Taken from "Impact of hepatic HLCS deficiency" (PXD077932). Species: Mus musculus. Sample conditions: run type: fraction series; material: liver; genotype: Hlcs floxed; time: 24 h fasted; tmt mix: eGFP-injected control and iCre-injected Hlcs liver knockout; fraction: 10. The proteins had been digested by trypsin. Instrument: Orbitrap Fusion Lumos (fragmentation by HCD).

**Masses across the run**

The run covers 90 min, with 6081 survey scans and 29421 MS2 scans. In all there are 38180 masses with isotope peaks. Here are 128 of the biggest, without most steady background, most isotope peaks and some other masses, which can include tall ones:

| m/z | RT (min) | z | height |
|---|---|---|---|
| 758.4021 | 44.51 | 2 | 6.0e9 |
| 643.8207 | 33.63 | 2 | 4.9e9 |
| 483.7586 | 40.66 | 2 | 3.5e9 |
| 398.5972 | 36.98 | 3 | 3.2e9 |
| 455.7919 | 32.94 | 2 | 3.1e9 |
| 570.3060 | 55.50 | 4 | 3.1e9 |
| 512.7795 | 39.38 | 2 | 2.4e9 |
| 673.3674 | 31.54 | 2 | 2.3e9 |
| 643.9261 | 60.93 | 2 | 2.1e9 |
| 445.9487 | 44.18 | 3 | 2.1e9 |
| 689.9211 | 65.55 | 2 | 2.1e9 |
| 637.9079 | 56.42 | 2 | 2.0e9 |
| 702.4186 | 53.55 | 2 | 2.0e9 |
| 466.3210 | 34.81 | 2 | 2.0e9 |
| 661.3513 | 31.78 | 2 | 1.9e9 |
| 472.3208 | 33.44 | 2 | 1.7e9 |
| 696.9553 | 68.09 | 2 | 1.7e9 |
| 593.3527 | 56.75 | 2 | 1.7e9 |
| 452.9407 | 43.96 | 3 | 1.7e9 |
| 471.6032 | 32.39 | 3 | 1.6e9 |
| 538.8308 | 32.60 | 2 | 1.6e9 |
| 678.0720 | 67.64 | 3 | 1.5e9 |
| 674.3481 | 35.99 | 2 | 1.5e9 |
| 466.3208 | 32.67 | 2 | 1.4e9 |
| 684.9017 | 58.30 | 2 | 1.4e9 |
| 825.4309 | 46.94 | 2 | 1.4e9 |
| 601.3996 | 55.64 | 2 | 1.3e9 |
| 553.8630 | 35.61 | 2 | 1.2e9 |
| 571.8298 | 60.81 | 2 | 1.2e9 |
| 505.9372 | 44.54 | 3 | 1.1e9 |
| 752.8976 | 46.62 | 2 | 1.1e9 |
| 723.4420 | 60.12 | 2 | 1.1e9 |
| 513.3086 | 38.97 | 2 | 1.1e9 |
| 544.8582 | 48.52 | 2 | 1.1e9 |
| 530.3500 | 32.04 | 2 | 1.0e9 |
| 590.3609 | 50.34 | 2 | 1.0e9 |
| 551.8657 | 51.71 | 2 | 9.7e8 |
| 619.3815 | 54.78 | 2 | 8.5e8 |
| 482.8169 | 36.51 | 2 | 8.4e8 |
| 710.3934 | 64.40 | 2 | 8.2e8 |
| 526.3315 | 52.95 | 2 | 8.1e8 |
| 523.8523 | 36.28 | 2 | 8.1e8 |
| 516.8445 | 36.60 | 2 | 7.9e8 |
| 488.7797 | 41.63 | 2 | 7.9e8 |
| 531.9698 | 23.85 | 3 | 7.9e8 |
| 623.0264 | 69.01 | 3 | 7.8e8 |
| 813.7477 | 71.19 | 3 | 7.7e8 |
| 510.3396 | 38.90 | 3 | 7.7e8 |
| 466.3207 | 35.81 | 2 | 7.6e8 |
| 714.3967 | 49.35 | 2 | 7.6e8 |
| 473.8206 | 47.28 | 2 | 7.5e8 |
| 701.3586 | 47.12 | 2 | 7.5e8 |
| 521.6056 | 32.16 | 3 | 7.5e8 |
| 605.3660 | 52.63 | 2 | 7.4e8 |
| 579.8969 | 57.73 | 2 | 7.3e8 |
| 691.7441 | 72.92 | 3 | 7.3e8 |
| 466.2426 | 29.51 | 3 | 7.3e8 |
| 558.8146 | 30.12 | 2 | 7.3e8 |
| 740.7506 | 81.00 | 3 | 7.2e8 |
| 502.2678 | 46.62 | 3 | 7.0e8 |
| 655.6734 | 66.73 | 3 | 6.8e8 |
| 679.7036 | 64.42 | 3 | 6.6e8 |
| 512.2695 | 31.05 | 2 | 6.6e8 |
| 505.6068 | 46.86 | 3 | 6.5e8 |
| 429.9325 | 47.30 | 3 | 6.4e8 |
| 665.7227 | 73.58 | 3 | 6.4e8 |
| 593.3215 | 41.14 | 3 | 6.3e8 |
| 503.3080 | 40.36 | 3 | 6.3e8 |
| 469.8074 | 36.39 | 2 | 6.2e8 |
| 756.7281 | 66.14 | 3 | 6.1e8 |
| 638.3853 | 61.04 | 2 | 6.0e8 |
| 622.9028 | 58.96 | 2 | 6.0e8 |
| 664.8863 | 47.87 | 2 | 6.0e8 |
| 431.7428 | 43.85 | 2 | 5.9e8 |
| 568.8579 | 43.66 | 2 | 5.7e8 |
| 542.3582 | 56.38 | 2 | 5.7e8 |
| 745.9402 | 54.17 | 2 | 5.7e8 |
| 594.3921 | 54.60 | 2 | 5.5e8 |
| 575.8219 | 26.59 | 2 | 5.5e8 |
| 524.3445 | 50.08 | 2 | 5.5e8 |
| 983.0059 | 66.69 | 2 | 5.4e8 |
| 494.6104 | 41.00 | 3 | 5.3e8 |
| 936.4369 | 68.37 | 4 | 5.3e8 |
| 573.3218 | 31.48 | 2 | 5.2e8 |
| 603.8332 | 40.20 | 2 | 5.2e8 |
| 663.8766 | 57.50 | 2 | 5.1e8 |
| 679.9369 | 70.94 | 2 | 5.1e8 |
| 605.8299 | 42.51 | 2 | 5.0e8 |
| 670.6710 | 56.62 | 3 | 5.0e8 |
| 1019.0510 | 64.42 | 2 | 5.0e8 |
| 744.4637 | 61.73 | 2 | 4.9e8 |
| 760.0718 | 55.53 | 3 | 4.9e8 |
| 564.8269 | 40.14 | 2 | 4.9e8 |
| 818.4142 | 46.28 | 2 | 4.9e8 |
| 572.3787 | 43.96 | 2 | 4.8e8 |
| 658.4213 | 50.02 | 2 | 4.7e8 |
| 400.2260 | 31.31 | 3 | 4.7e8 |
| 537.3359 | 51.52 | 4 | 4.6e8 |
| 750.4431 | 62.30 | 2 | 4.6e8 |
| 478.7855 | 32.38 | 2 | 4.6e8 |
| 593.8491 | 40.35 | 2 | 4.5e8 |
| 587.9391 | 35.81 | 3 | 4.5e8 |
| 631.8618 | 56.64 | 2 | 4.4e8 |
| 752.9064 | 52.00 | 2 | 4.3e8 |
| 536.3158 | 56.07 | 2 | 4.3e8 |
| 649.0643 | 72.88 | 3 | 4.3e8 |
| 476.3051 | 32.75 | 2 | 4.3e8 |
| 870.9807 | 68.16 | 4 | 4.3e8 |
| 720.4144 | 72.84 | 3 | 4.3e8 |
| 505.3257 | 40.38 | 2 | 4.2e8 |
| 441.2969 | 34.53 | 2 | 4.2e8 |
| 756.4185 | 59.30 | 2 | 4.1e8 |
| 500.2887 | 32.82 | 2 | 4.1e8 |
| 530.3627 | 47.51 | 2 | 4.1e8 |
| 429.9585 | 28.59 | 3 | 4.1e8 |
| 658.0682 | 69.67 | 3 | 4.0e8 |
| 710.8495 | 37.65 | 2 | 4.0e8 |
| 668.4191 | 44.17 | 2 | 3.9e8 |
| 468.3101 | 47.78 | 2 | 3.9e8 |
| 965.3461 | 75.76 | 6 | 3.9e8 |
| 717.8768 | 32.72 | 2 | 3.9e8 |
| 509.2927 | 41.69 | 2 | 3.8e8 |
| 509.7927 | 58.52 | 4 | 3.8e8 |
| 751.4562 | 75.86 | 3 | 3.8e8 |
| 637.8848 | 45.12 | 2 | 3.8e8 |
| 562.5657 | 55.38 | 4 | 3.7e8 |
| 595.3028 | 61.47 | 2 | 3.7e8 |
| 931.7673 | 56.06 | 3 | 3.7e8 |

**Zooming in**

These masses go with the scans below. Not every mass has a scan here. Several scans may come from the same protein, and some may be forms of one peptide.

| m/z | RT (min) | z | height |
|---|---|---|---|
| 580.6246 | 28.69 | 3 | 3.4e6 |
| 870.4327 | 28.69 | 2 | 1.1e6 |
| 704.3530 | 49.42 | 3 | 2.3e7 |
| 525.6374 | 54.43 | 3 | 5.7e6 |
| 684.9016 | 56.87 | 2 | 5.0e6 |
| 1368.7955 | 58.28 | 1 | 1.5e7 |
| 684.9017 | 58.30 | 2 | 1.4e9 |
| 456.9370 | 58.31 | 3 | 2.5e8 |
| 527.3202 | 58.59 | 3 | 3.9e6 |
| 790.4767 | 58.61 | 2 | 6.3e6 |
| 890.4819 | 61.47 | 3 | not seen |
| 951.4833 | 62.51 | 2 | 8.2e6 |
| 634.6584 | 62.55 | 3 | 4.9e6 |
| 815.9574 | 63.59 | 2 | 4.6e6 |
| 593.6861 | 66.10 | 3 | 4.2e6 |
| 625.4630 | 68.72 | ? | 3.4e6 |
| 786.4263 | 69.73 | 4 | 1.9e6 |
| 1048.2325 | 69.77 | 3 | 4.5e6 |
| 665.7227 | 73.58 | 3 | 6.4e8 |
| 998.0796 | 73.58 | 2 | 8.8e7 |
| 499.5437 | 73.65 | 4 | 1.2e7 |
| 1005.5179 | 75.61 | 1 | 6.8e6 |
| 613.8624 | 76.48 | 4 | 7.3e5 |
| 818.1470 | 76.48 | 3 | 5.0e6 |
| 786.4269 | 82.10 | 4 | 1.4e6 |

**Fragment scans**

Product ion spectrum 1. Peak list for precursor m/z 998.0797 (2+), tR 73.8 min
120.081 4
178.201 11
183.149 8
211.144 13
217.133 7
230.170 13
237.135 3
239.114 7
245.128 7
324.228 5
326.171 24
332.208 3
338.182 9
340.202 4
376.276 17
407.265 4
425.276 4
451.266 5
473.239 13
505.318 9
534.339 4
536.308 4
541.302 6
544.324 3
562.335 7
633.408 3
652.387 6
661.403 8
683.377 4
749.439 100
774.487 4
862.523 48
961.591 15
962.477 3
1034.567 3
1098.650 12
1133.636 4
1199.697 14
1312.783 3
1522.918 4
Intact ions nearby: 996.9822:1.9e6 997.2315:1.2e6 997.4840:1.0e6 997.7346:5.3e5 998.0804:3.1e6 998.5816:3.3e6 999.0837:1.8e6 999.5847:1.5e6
Putative peptide: FPLDPLITHVLPFEK(+229.16) (99%)
Protein: Alcohol dehydrogenase 1 (Adh1, P00329)
Peaks accounted for: [(120.081, "imm F"), (183.149, "int. PL-CO"), (211.144, "int. PL"), (217.133, "a2"), (230.170, "intact tag"), (237.135, "int. HV"), (239.114, "int. TH"), (245.128, "b2"), (324.228, "int. PLI"), (326.171, "int. PLD"), (338.182, "int. THV"), (340.202, "b3-H2O"), (376.276, "y1"), (425.276, "int. PLIT"), (451.266, "int. ITHV"), (473.239, "b4"), (505.318, "y2"), (536.308, "int. PLDPL"), (562.335, "int. PLITH"), (652.387, "y3"), (661.403, "int. PLITHV"), (683.377, "b6"), (749.439, "y4"), (862.523, "y5"), (961.591, "y6"), (1034.567, "b9"), (1098.650, "y7"), (1133.636, "b10"), (1199.697, "y8"), (1312.783, "y9"), (1522.918, "y11")]

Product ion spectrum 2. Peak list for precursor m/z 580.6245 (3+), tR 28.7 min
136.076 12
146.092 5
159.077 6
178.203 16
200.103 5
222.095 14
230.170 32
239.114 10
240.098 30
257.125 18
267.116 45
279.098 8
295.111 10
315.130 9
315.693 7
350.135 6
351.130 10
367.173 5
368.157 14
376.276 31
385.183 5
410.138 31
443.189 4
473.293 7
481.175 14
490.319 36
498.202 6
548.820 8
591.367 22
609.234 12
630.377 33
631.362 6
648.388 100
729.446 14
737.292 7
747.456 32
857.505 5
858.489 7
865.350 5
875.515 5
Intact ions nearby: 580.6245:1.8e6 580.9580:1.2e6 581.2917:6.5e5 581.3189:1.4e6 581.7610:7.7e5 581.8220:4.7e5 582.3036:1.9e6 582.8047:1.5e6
Putative peptide: MYDAQQQQVGTNK(+229.16) (99%)
Protein: Prolow-density lipoprotein receptor-related protein 1 (Lrp1, Q91ZX7)
Peaks accounted for: [(136.076, "imm Y"), (159.077, "int. GT"), (200.103, "int. AQ"), (230.170, "intact tag"), (257.125, "int. QQ"), (267.116, "a2"), (279.098, "int. YD"), (295.111, "b2"), (315.130, "int. DAQ"), (315.693, "y4-H2O^2"), (350.135, "int. YDA"), (376.276, "y1"), (385.183, "int. QQQ"), (410.138, "b3"), (443.189, "int. DAQQ"), (473.293, "y2-NH3"), (481.175, "b4"), (490.319, "y2"), (591.367, "y3"), (609.234, "b5"), (630.377, "y4-H2O"), (631.362, "y4-NH3"), (648.388, "y4"), (729.446, "y5-H2O"), (737.292, "b6"), (747.456, "y5"), (857.505, "y6-H2O"), (858.489, "y6-NH3"), (865.350, "b7"), (875.515, "y6")]

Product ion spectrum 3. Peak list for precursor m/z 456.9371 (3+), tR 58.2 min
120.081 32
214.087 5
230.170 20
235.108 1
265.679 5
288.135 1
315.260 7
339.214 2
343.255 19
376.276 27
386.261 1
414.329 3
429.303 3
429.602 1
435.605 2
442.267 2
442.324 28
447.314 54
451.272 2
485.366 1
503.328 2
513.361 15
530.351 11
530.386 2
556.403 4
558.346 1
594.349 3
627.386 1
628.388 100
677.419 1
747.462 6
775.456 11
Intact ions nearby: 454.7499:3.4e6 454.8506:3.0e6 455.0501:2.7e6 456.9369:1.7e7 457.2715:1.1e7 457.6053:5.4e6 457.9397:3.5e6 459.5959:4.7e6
Putative peptide: (+229.16)-LVADFM(+15.99)AK(+229.16) (99%)
Protein: Alcohol dehydrogenase 1 (Adh1, P00329)
Peaks accounted for: [(120.081, "imm F"), (230.170, "intact tag"), (315.260, "a1"), (343.255, "b1"), (376.276, "y1"), (414.329, "a2"), (429.303, "y2-H2O"), (435.605, "precursor-CH4SO^3"), (442.324, "b2"), (447.314, "y2"), (485.366, "a3"), (513.361, "b3"), (530.351, "y3-CH4SO"), (594.349, "y3"), (628.388, "b4"), (677.419, "y4-CH4SO"), (747.462, "a5"), (775.456, "b5")]

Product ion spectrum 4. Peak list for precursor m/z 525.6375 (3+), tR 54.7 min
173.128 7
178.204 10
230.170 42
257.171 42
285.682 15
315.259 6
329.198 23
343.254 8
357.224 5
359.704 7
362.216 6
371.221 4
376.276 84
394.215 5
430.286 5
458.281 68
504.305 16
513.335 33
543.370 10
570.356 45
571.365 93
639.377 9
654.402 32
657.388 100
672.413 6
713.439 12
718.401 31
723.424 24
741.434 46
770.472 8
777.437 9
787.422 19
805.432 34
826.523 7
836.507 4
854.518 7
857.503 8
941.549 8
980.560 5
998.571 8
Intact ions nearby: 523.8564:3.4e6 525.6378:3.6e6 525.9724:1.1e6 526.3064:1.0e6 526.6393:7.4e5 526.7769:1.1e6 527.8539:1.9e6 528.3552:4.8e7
Putative peptide: (+229.16)-IDLM(+15.99)SISGHK(+229.16) (99%)
Protein: Cysteine desulfurase (Nfs1, Q9Z1J3)
Peaks accounted for: [(230.170, "intact tag"), (257.171, "y2^2"), (285.682, "y3^2"), (315.259, "a1"), (329.198, "y4^2"), (343.254, "b1"), (376.276, "y1"), (430.286, "a2"), (458.281, "b2"), (504.305, "precursor-CH4SO^3"), (513.335, "y2"), (543.370, "a3"), (570.356, "y3"), (571.365, "b3"), (639.377, "y4-H2O"), (654.402, "b4-CH4SO"), (657.388, "y4"), (718.401, "b4"), (741.434, "b5-CH4SO"), (770.472, "y5"), (777.437, "a5"), (787.422, "b5-H2O"), (805.432, "b5"), (854.518, "b6-CH4SO"), (857.503, "y6"), (941.549, "b7-CH4SO"), (998.571, "b8-CH4SO")]

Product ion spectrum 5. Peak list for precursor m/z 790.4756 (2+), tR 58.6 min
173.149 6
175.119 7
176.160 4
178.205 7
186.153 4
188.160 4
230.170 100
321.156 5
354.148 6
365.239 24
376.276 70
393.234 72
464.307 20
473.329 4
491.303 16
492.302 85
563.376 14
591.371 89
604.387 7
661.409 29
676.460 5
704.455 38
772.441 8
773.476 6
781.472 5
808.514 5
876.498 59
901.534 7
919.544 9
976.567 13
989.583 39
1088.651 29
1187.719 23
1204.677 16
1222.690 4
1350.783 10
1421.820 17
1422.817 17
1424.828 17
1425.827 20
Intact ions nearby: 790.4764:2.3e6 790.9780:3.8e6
Putative peptide: (+229.16)-YVVISQGLDK(+229.16) (99%)
Protein: Prolow-density lipoprotein receptor-related protein 1 (Lrp1, Q91ZX7)
Peaks accounted for: [(230.170, "intact tag"), (365.239, "a1"), (376.276, "y1"), (393.234, "b1"), (464.307, "a2"), (491.303, "y2"), (492.302, "b2"), (563.376, "a3"), (591.371, "b3"), (604.387, "y3"), (661.409, "y4"), (676.460, "a4"), (704.455, "b4"), (772.441, "y5-NH3"), (773.476, "b5-H2O"), (781.472, "precursor-H2O^2"), (876.498, "y6"), (901.534, "b6-H2O"), (919.544, "b6"), (976.567, "b7"), (989.583, "y7"), (1088.651, "y8"), (1187.719, "y9"), (1204.677, "b9")]

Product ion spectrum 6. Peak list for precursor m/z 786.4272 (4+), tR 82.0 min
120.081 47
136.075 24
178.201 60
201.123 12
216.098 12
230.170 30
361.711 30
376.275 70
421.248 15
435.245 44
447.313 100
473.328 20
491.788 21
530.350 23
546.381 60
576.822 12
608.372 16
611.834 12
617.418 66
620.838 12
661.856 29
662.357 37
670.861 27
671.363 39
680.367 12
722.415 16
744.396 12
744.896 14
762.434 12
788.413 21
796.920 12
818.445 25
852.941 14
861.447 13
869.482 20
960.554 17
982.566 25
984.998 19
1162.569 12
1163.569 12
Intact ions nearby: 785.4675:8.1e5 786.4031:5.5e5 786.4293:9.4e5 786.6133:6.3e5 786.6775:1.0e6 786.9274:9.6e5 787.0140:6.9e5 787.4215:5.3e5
Putative peptide: (+229.16)-QIHNFISTSTFSQYTVVDDIAVAK(+229.16) (90%)
Protein: Alcohol dehydrogenase 1 (Adh1, P00329)
Peaks accounted for: [(120.081, "imm F"), (136.075, "imm Y"), (201.123, "int. IS"), (216.098, "int. SQ"), (230.170, "intact tag"), (361.711, "b4^2"), (376.275, "y1"), (435.245, "b5^2"), (447.313, "y2"), (491.788, "b6^2"), (546.381, "y3"), (576.822, "b8-H2O^2"), (608.372, "b3"), (617.418, "y4"), (670.861, "b10-H2O^2"), (671.363, "b10-H2O^2 13C"), (722.415, "b4"), (744.396, "b11-H2O^2"), (744.896, "b11-H2O^2 13C"), (796.920, "b12^2"), (869.482, "b5"), (960.554, "y7"), (982.566, "b6")]

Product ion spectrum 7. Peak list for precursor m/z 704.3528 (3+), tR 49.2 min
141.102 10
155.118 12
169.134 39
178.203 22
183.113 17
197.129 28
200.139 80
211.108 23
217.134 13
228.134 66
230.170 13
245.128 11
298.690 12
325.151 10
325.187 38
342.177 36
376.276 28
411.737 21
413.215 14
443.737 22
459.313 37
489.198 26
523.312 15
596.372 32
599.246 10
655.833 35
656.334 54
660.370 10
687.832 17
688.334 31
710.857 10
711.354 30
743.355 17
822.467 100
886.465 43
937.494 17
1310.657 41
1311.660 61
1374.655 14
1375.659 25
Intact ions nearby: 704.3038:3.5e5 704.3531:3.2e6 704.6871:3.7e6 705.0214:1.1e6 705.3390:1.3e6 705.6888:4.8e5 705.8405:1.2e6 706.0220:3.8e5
Putative peptide: NLNAPVQPFEDPEHM(+15.99)K(+229.16) (99%)
Protein: Prolow-density lipoprotein receptor-related protein 1 (Lrp1, Q91ZX7)
Peaks accounted for: [(200.139, "a2"), (211.108, "b2-NH3"), (228.134, "b2"), (230.170, "intact tag"), (325.151, "b3-NH3"), (325.187, "int. PVQ"), (342.177, "b3"), (376.276, "y1"), (411.737, "y5-CH4SO^2"), (413.215, "b4"), (443.737, "y5^2"), (459.313, "y2-CH4SO"), (489.198, "int. PFED"), (523.312, "y2"), (596.372, "y3-CH4SO"), (655.833, "y9-CH4SO^2"), (656.334, "y9-CH4SO^2 13C"), (660.370, "y3"), (687.832, "y9^2"), (743.355, "y10-NH3^2"), (822.467, "y5-CH4SO"), (886.465, "y5"), (937.494, "y6-CH4SO"), (1310.657, "y9-CH4SO"), (1311.660, "y9-CH4SO 13C"), (1374.655, "y9")]

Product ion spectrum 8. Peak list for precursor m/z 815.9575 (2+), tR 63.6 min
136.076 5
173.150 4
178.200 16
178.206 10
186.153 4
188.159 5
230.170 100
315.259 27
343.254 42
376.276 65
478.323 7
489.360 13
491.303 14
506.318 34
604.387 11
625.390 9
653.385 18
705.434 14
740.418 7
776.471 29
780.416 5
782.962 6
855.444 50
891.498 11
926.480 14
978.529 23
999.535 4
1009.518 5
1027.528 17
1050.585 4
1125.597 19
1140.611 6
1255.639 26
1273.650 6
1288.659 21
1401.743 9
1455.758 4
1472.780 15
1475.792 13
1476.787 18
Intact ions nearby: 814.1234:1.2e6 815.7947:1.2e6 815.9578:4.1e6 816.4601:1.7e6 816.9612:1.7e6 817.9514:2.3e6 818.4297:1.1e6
Putative peptide: (+229.16)-LYFSDATLDK(+229.16) (99%)
Protein: Prolow-density lipoprotein receptor-related protein 1 (Lrp1, Q91ZX7)
Peaks accounted for: [(136.076, "imm Y"), (230.170, "intact tag"), (315.259, "a1"), (343.254, "b1"), (376.276, "y1"), (478.323, "a2"), (491.303, "y2"), (506.318, "b2"), (604.387, "y3"), (625.390, "a3"), (653.385, "b3"), (705.434, "y4"), (740.418, "b4"), (776.471, "y5"), (855.444, "b5"), (891.498, "y6"), (926.480, "b6"), (978.529, "y7"), (999.535, "a7"), (1009.518, "b7-H2O"), (1027.528, "b7"), (1125.597, "y8"), (1140.611, "b8"), (1255.639, "b9"), (1288.659, "y9")]

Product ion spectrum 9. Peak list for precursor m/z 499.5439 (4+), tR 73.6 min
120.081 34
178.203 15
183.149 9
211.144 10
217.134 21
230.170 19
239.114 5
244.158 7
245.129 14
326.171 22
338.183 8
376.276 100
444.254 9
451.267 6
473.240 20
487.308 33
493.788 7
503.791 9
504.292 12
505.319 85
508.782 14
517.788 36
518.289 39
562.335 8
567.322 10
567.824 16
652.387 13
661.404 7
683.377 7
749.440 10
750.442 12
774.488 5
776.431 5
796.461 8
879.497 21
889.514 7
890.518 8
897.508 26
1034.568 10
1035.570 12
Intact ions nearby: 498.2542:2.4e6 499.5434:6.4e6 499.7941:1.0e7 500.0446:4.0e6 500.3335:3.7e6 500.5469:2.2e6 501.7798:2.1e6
Same neutral mass as scan 1, in a different charge state and at about the same time. Shared peaks include that scan's b2, b4, b6, b9, y1, y2, y3 and y4.
Putative peptide: FPLDPLITHVLPFEK(+229.16) (95%)
Protein: Alcohol dehydrogenase 1 (Adh1, P00329)
Peaks accounted for: [(120.081, "imm F"), (183.149, "int. PL-CO"), (211.144, "int. PL"), (217.134, "a2"), (230.170, "intact tag"), (239.114, "int. TH"), (244.158, "y2-H2O^2"), (245.129, "b2"), (326.171, "int. PLD"), (338.183, "int. THV"), (376.276, "y1"), (451.267, "int. ITHV"), (473.240, "b4"), (487.308, "y2-H2O"), (505.319, "y2"), (508.782, "b9-H2O^2"), (517.788, "b9^2"), (518.289, "b9^2 13C"), (562.335, "int. PLITH"), (567.322, "b10^2"), (652.387, "y3"), (661.404, "int. PLITHV"), (683.377, "b6"), (749.440, "y4"), (796.461, "b7"), (879.497, "b8-H2O"), (897.508, "b8"), (1034.568, "b9"), (1035.570, "b9 13C")]

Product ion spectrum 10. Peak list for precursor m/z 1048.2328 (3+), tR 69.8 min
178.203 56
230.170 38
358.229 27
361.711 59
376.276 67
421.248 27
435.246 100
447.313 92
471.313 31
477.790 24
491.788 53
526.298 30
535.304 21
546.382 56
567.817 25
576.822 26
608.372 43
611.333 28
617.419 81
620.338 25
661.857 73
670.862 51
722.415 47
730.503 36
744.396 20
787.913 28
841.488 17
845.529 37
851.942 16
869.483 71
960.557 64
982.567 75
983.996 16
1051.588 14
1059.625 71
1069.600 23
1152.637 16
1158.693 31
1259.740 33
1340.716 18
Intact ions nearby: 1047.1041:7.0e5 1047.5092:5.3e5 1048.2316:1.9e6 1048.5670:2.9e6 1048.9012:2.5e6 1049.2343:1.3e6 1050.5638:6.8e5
Same neutral mass as scan 6, in a different charge state, but 12 min earlier. The peaks in common include scan 6's b5^2, b6, b6^2, y1, y2, y3, y4 and y7.
Putative peptide: (+229.16)-QIHNFISTSTFSQYTVVDDIAVAK(+229.16) (99%)
Protein: Alcohol dehydrogenase 1 (Adh1, P00329)
Peaks accounted for: [(230.170, "intact tag"), (358.229, "b1"), (361.711, "b4^2"), (376.276, "y1"), (435.246, "b5^2"), (447.313, "y2"), (471.313, "b2"), (491.788, "b6^2"), (526.298, "b7-H2O^2"), (535.304, "b7^2"), (546.382, "y3"), (576.822, "b8-H2O^2"), (608.372, "b3"), (617.419, "y4"), (620.338, "b9-H2O^2"), (670.862, "b10-H2O^2"), (722.415, "b4"), (730.503, "y5"), (744.396, "b11-H2O^2"), (787.913, "b12-H2O^2"), (841.488, "a5"), (845.529, "y6"), (851.942, "b13-H2O^2"), (869.483, "b5"), (960.557, "y7"), (982.567, "b6"), (983.996, "b15-H2O^2"), (1051.588, "b7-H2O"), (1059.625, "y8"), (1069.600, "b7"), (1152.637, "b8-H2O"), (1158.693, "y9"), (1259.740, "y10"), (1340.716, "b10-H2O")]

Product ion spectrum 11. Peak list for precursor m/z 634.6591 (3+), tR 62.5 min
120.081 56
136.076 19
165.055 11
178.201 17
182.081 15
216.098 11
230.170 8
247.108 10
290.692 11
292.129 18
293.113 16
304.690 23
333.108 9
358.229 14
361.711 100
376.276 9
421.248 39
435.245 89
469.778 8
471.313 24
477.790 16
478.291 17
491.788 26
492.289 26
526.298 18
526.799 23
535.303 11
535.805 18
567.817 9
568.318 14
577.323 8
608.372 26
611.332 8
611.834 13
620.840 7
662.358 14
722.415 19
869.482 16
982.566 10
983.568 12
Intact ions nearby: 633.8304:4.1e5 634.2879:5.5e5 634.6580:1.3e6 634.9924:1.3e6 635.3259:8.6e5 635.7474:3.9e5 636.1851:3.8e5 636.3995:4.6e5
Against scan 10, this peptide measures about 1240.72 Da lighter. Recurring here: scan 10's b3, b4, b4^2, b5, b5^2, b6, b6^2 and b7^2.
Putative peptide: (+229.16)-QIHNFISTSTFSQY (99%)
Protein: Alcohol dehydrogenase 1 (Adh1, P00329)
Peaks accounted for: [(120.081, "imm F"), (136.076, "imm Y"), (182.081, "y1"), (216.098, "int. SQ"), (230.170, "intact tag"), (292.129, "y2-H2O"), (293.113, "y2-NH3"), (304.690, "b3^2"), (358.229, "b1"), (361.711, "b4^2"), (435.245, "b5^2"), (471.313, "b2"), (491.788, "b6^2"), (492.289, "b6^2 13C"), (526.298, "b7-H2O^2"), (526.799, "b7-H2O^2 13C"), (535.303, "b7^2"), (608.372, "b3"), (722.415, "b4"), (869.482, "b5"), (982.566, "b6"), (983.568, "b6 13C")]

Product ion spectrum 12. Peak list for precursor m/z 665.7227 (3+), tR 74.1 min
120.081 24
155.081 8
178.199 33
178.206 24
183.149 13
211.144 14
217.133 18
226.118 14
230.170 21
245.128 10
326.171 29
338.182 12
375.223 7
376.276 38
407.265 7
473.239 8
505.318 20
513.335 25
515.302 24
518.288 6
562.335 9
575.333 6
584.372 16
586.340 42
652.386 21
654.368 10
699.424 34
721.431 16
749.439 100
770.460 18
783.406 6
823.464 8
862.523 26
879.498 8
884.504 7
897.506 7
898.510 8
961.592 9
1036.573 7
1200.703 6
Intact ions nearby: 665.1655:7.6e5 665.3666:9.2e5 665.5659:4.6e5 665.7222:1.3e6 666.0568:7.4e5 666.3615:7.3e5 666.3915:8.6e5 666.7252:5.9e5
The same neutral mass as scan 9, at another charge and at about the same time. Shared peaks include that scan's b2, b4, b8, y1, y2, y3 and y4.
Putative peptide: FPLDPLITHVLPFEK(+229.16) (99%)
Protein: Alcohol dehydrogenase 1 (Adh1, P00329)
Peaks accounted for: [(120.081, "imm F"), (183.149, "int. PL-CO"), (211.144, "int. PL"), (217.133, "a2"), (230.170, "intact tag"), (245.128, "b2"), (326.171, "int. PLD"), (338.182, "int. THV"), (375.223, "y4^2"), (376.276, "y1"), (473.239, "b4"), (505.318, "y2"), (562.335, "int. PLITH"), (652.386, "y3"), (749.439, "y4"), (862.523, "y5"), (879.498, "b8-H2O"), (897.506, "b8"), (961.592, "y6")]

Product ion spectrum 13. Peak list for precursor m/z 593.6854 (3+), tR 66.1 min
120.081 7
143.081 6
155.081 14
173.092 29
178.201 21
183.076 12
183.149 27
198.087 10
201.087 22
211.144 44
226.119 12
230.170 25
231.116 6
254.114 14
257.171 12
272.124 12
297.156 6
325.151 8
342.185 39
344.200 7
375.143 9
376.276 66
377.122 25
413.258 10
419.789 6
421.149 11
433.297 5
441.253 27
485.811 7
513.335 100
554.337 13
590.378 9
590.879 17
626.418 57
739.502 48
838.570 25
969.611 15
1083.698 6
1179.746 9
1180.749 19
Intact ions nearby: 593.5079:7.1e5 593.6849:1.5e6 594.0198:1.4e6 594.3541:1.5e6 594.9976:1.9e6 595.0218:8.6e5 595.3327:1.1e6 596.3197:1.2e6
Putative peptide: EAAASGLPLMVIIHK(+229.16) (99%)
Protein: Thioredoxin domain-containing protein 12 (Txndc12, Q9CQU0)
Peaks accounted for: [(143.081, "int. AA"), (173.092, "a2"), (183.076, "b2-H2O"), (183.149, "int. LP-CO"), (201.087, "b2"), (211.144, "int. LP"), (230.170, "intact tag"), (231.116, "int. MV"), (254.114, "b3-H2O"), (257.171, "y2^2"), (272.124, "b3"), (325.151, "b4-H2O"), (342.185, "int. PLM"), (344.200, "int. LMV"), (376.276, "y1"), (419.789, "y5^2"), (441.253, "int. PLMV"), (513.335, "y2"), (554.337, "int. PLMVI"), (590.378, "y8^2"), (626.418, "y3"), (739.502, "y4"), (838.570, "y5"), (969.611, "y6"), (1179.746, "y8")]

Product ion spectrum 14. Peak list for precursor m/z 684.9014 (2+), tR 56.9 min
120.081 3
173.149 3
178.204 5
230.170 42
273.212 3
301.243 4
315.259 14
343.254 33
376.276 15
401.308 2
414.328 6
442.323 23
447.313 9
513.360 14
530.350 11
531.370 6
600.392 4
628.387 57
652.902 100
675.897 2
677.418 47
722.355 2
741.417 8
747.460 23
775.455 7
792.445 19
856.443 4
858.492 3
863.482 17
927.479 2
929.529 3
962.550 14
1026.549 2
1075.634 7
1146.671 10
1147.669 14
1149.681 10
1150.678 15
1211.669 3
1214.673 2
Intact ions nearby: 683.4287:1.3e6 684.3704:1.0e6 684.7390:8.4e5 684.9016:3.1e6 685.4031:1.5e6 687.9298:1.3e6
The same neutral mass as scan 3, in a different charge state. Shared peaks include scan 3's b1, b2, b3, b4, b5, y1 and y2.
Putative peptide: (+229.16)-LVADFM(+15.99)AK(+229.16) (99%)
Protein: Alcohol dehydrogenase 1 (Adh1, P00329)
Peaks accounted for: [(120.081, "imm F"), (230.170, "intact tag"), (315.259, "a1"), (343.254, "b1"), (376.276, "y1"), (414.328, "a2"), (442.323, "b2"), (447.313, "y2"), (513.360, "b3"), (530.350, "y3-CH4SO"), (600.392, "a4"), (628.387, "b4"), (652.902, "precursor-CH4SO^2"), (675.897, "precursor-H2O^2"), (677.418, "y4-CH4SO"), (741.417, "y4"), (747.460, "a5"), (775.455, "b5"), (792.445, "y5-CH4SO"), (856.443, "y5"), (858.492, "b6-CH4SO"), (863.482, "y6-CH4SO"), (927.479, "y6"), (929.529, "b7-CH4SO"), (962.550, "y7-CH4SO"), (1026.549, "y7")]

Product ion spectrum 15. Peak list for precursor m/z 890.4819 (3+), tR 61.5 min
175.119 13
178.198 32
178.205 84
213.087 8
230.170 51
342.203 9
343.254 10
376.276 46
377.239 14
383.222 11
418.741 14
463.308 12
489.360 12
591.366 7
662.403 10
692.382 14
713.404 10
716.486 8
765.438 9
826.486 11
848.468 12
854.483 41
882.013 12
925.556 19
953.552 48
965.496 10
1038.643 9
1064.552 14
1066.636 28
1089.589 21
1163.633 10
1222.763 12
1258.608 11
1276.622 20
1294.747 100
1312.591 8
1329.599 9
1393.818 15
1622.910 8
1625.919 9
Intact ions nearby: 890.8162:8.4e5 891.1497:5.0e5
Putative peptide: RLVGQGATAVLLDVPDSEGESQAK(+229.16) (90%)
Protein: 3-hydroxyacyl-CoA dehydrogenase type-2 (Hsd17b10, O08756)
Peaks accounted for: [(213.087, "int. PD"), (230.170, "intact tag"), (342.203, "int. LLD"), (376.276, "y1"), (383.222, "b8-H2O^2"), (418.741, "b9-H2O^2"), (662.403, "y4"), (765.438, "b8-H2O"), (826.486, "a9"), (848.468, "y6"), (854.483, "b9"), (925.556, "a10"), (953.552, "b10"), (1038.643, "a11"), (1066.636, "b11"), (1258.608, "y10-H2O"), (1276.622, "y10"), (1294.747, "b13"), (1393.818, "b14")]

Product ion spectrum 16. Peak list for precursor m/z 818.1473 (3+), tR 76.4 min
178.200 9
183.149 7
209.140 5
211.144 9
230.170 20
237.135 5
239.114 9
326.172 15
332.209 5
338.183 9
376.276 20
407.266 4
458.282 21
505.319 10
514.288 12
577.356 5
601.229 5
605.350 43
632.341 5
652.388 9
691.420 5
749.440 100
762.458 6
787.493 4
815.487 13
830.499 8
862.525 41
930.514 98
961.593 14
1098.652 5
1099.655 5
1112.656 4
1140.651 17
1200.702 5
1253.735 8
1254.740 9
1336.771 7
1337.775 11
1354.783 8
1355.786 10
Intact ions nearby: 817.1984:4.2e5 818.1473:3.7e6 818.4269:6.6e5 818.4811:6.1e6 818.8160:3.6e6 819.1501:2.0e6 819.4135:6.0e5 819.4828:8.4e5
Compared with scan 9, the neutral mass is about 457.27 Da heavier. The peaks in common include that scan's y1, y2, y3 and y4. Shifted by that mass: that scan's b4 to 930.514 (b5 here), b6 to 1140.651 (b7 here), b7 to 1253.735 (b8 here), b8 to 1354.783 (b9 here).
Putative peptide: (+229.16)-K(+100.02)FPLDPLITHVLPFEK(+229.16) (90%)
Protein: Alcohol dehydrogenase 1 (Adh1, P00329)
Peaks accounted for: [(183.149, "int. PL-CO"), (209.140, "int. HV-CO"), (211.144, "int. PL"), (230.170, "intact tag"), (237.135, "int. HV"), (239.114, "int. TH"), (326.172, "int. PLD"), (338.183, "int. THV"), (376.276, "y1"), (458.282, "b1"), (505.319, "y2"), (514.288, "b6^2"), (577.356, "a2"), (605.350, "b2"), (652.388, "y3"), (749.440, "y4"), (787.493, "a4"), (815.487, "b4"), (862.525, "y5"), (930.514, "b5"), (961.593, "y6"), (1098.652, "y7"), (1099.655, "y7 13C"), (1112.656, "a7"), (1140.651, "b7"), (1253.735, "b8"), (1254.740, "b8 13C"), (1336.771, "b9-H2O"), (1337.775, "b9-H2O 13C"), (1354.783, "b9"), (1355.786, "b9 13C")]

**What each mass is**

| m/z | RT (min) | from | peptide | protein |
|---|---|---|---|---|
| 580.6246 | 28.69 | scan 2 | MYDAQQQQVGTNK(+229.16) | Lrp1 |
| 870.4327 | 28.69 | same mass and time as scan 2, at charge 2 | MYDAQQQQVGTNK(+229.16) | Lrp1 |
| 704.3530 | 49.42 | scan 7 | NLNAPVQPFEDPEHM(+15.99)K(+229.16) | Lrp1 |
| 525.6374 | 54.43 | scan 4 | (+229.16)-IDLM(+15.99)SISGHK(+229.16) | Nfs1 |
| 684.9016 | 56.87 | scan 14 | (+229.16)-LVADFM(+15.99)AK(+229.16) | Adh1 |
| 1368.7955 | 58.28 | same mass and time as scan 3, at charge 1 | (+229.16)-LVADFM(+15.99)AK(+229.16) | Adh1 |
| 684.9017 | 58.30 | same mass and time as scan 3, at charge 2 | (+229.16)-LVADFM(+15.99)AK(+229.16) | Adh1 |
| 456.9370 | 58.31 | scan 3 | (+229.16)-LVADFM(+15.99)AK(+229.16) | Adh1 |
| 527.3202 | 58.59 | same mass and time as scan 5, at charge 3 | (+229.16)-YVVISQGLDK(+229.16) | Lrp1 |
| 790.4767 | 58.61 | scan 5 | (+229.16)-YVVISQGLDK(+229.16) | Lrp1 |
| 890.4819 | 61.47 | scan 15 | RLVGQGATAVLLDVPDSEGESQAK(+229.16) | Hsd17b10 |
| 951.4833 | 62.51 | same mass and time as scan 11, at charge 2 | (+229.16)-QIHNFISTSTFSQY | Adh1 |
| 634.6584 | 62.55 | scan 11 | (+229.16)-QIHNFISTSTFSQY | Adh1 |
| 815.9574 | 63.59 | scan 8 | (+229.16)-LYFSDATLDK(+229.16) | Lrp1 |
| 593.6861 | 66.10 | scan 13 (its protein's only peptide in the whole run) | EAAASGLPLMVIIHK(+229.16) | Txndc12 (rests on one peptide) |
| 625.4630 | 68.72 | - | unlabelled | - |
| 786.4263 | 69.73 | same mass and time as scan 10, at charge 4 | (+229.16)-QIHNFISTSTFSQYTVVDDIAVAK(+229.16) | Adh1 |
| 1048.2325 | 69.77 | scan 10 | (+229.16)-QIHNFISTSTFSQYTVVDDIAVAK(+229.16) | Adh1 |
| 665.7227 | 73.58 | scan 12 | FPLDPLITHVLPFEK(+229.16) | Adh1 |
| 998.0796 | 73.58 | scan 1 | FPLDPLITHVLPFEK(+229.16) | Adh1 |
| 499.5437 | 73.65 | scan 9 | FPLDPLITHVLPFEK(+229.16) | Adh1 |
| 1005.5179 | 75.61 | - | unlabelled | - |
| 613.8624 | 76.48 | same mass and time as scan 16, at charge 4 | (+229.16)-K(+100.02)FPLDPLITHVLPFEK(+229.16) | Adh1 |
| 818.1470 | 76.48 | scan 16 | (+229.16)-K(+100.02)FPLDPLITHVLPFEK(+229.16) | Adh1 |
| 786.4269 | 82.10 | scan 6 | (+229.16)-QIHNFISTSTFSQYTVVDDIAVAK(+229.16) | Adh1 |

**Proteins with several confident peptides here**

- Scans 1, 3, 6, 9, 10, 11, 12, 14 and 16: 5 peptides of Alcohol dehydrogenase 1 (Adh1, P00329). These scans cover residues 137-160 and 332-355 of its 375 residues.
- Scans 2, 5, 7 and 8: 4 peptides of Prolow-density lipoprotein receptor-related protein 1 (Lrp1, Q91ZX7). These scans cover residues 795-807, 2001-2010, 2220-2235 and 2392-2401 of its 4545 residues.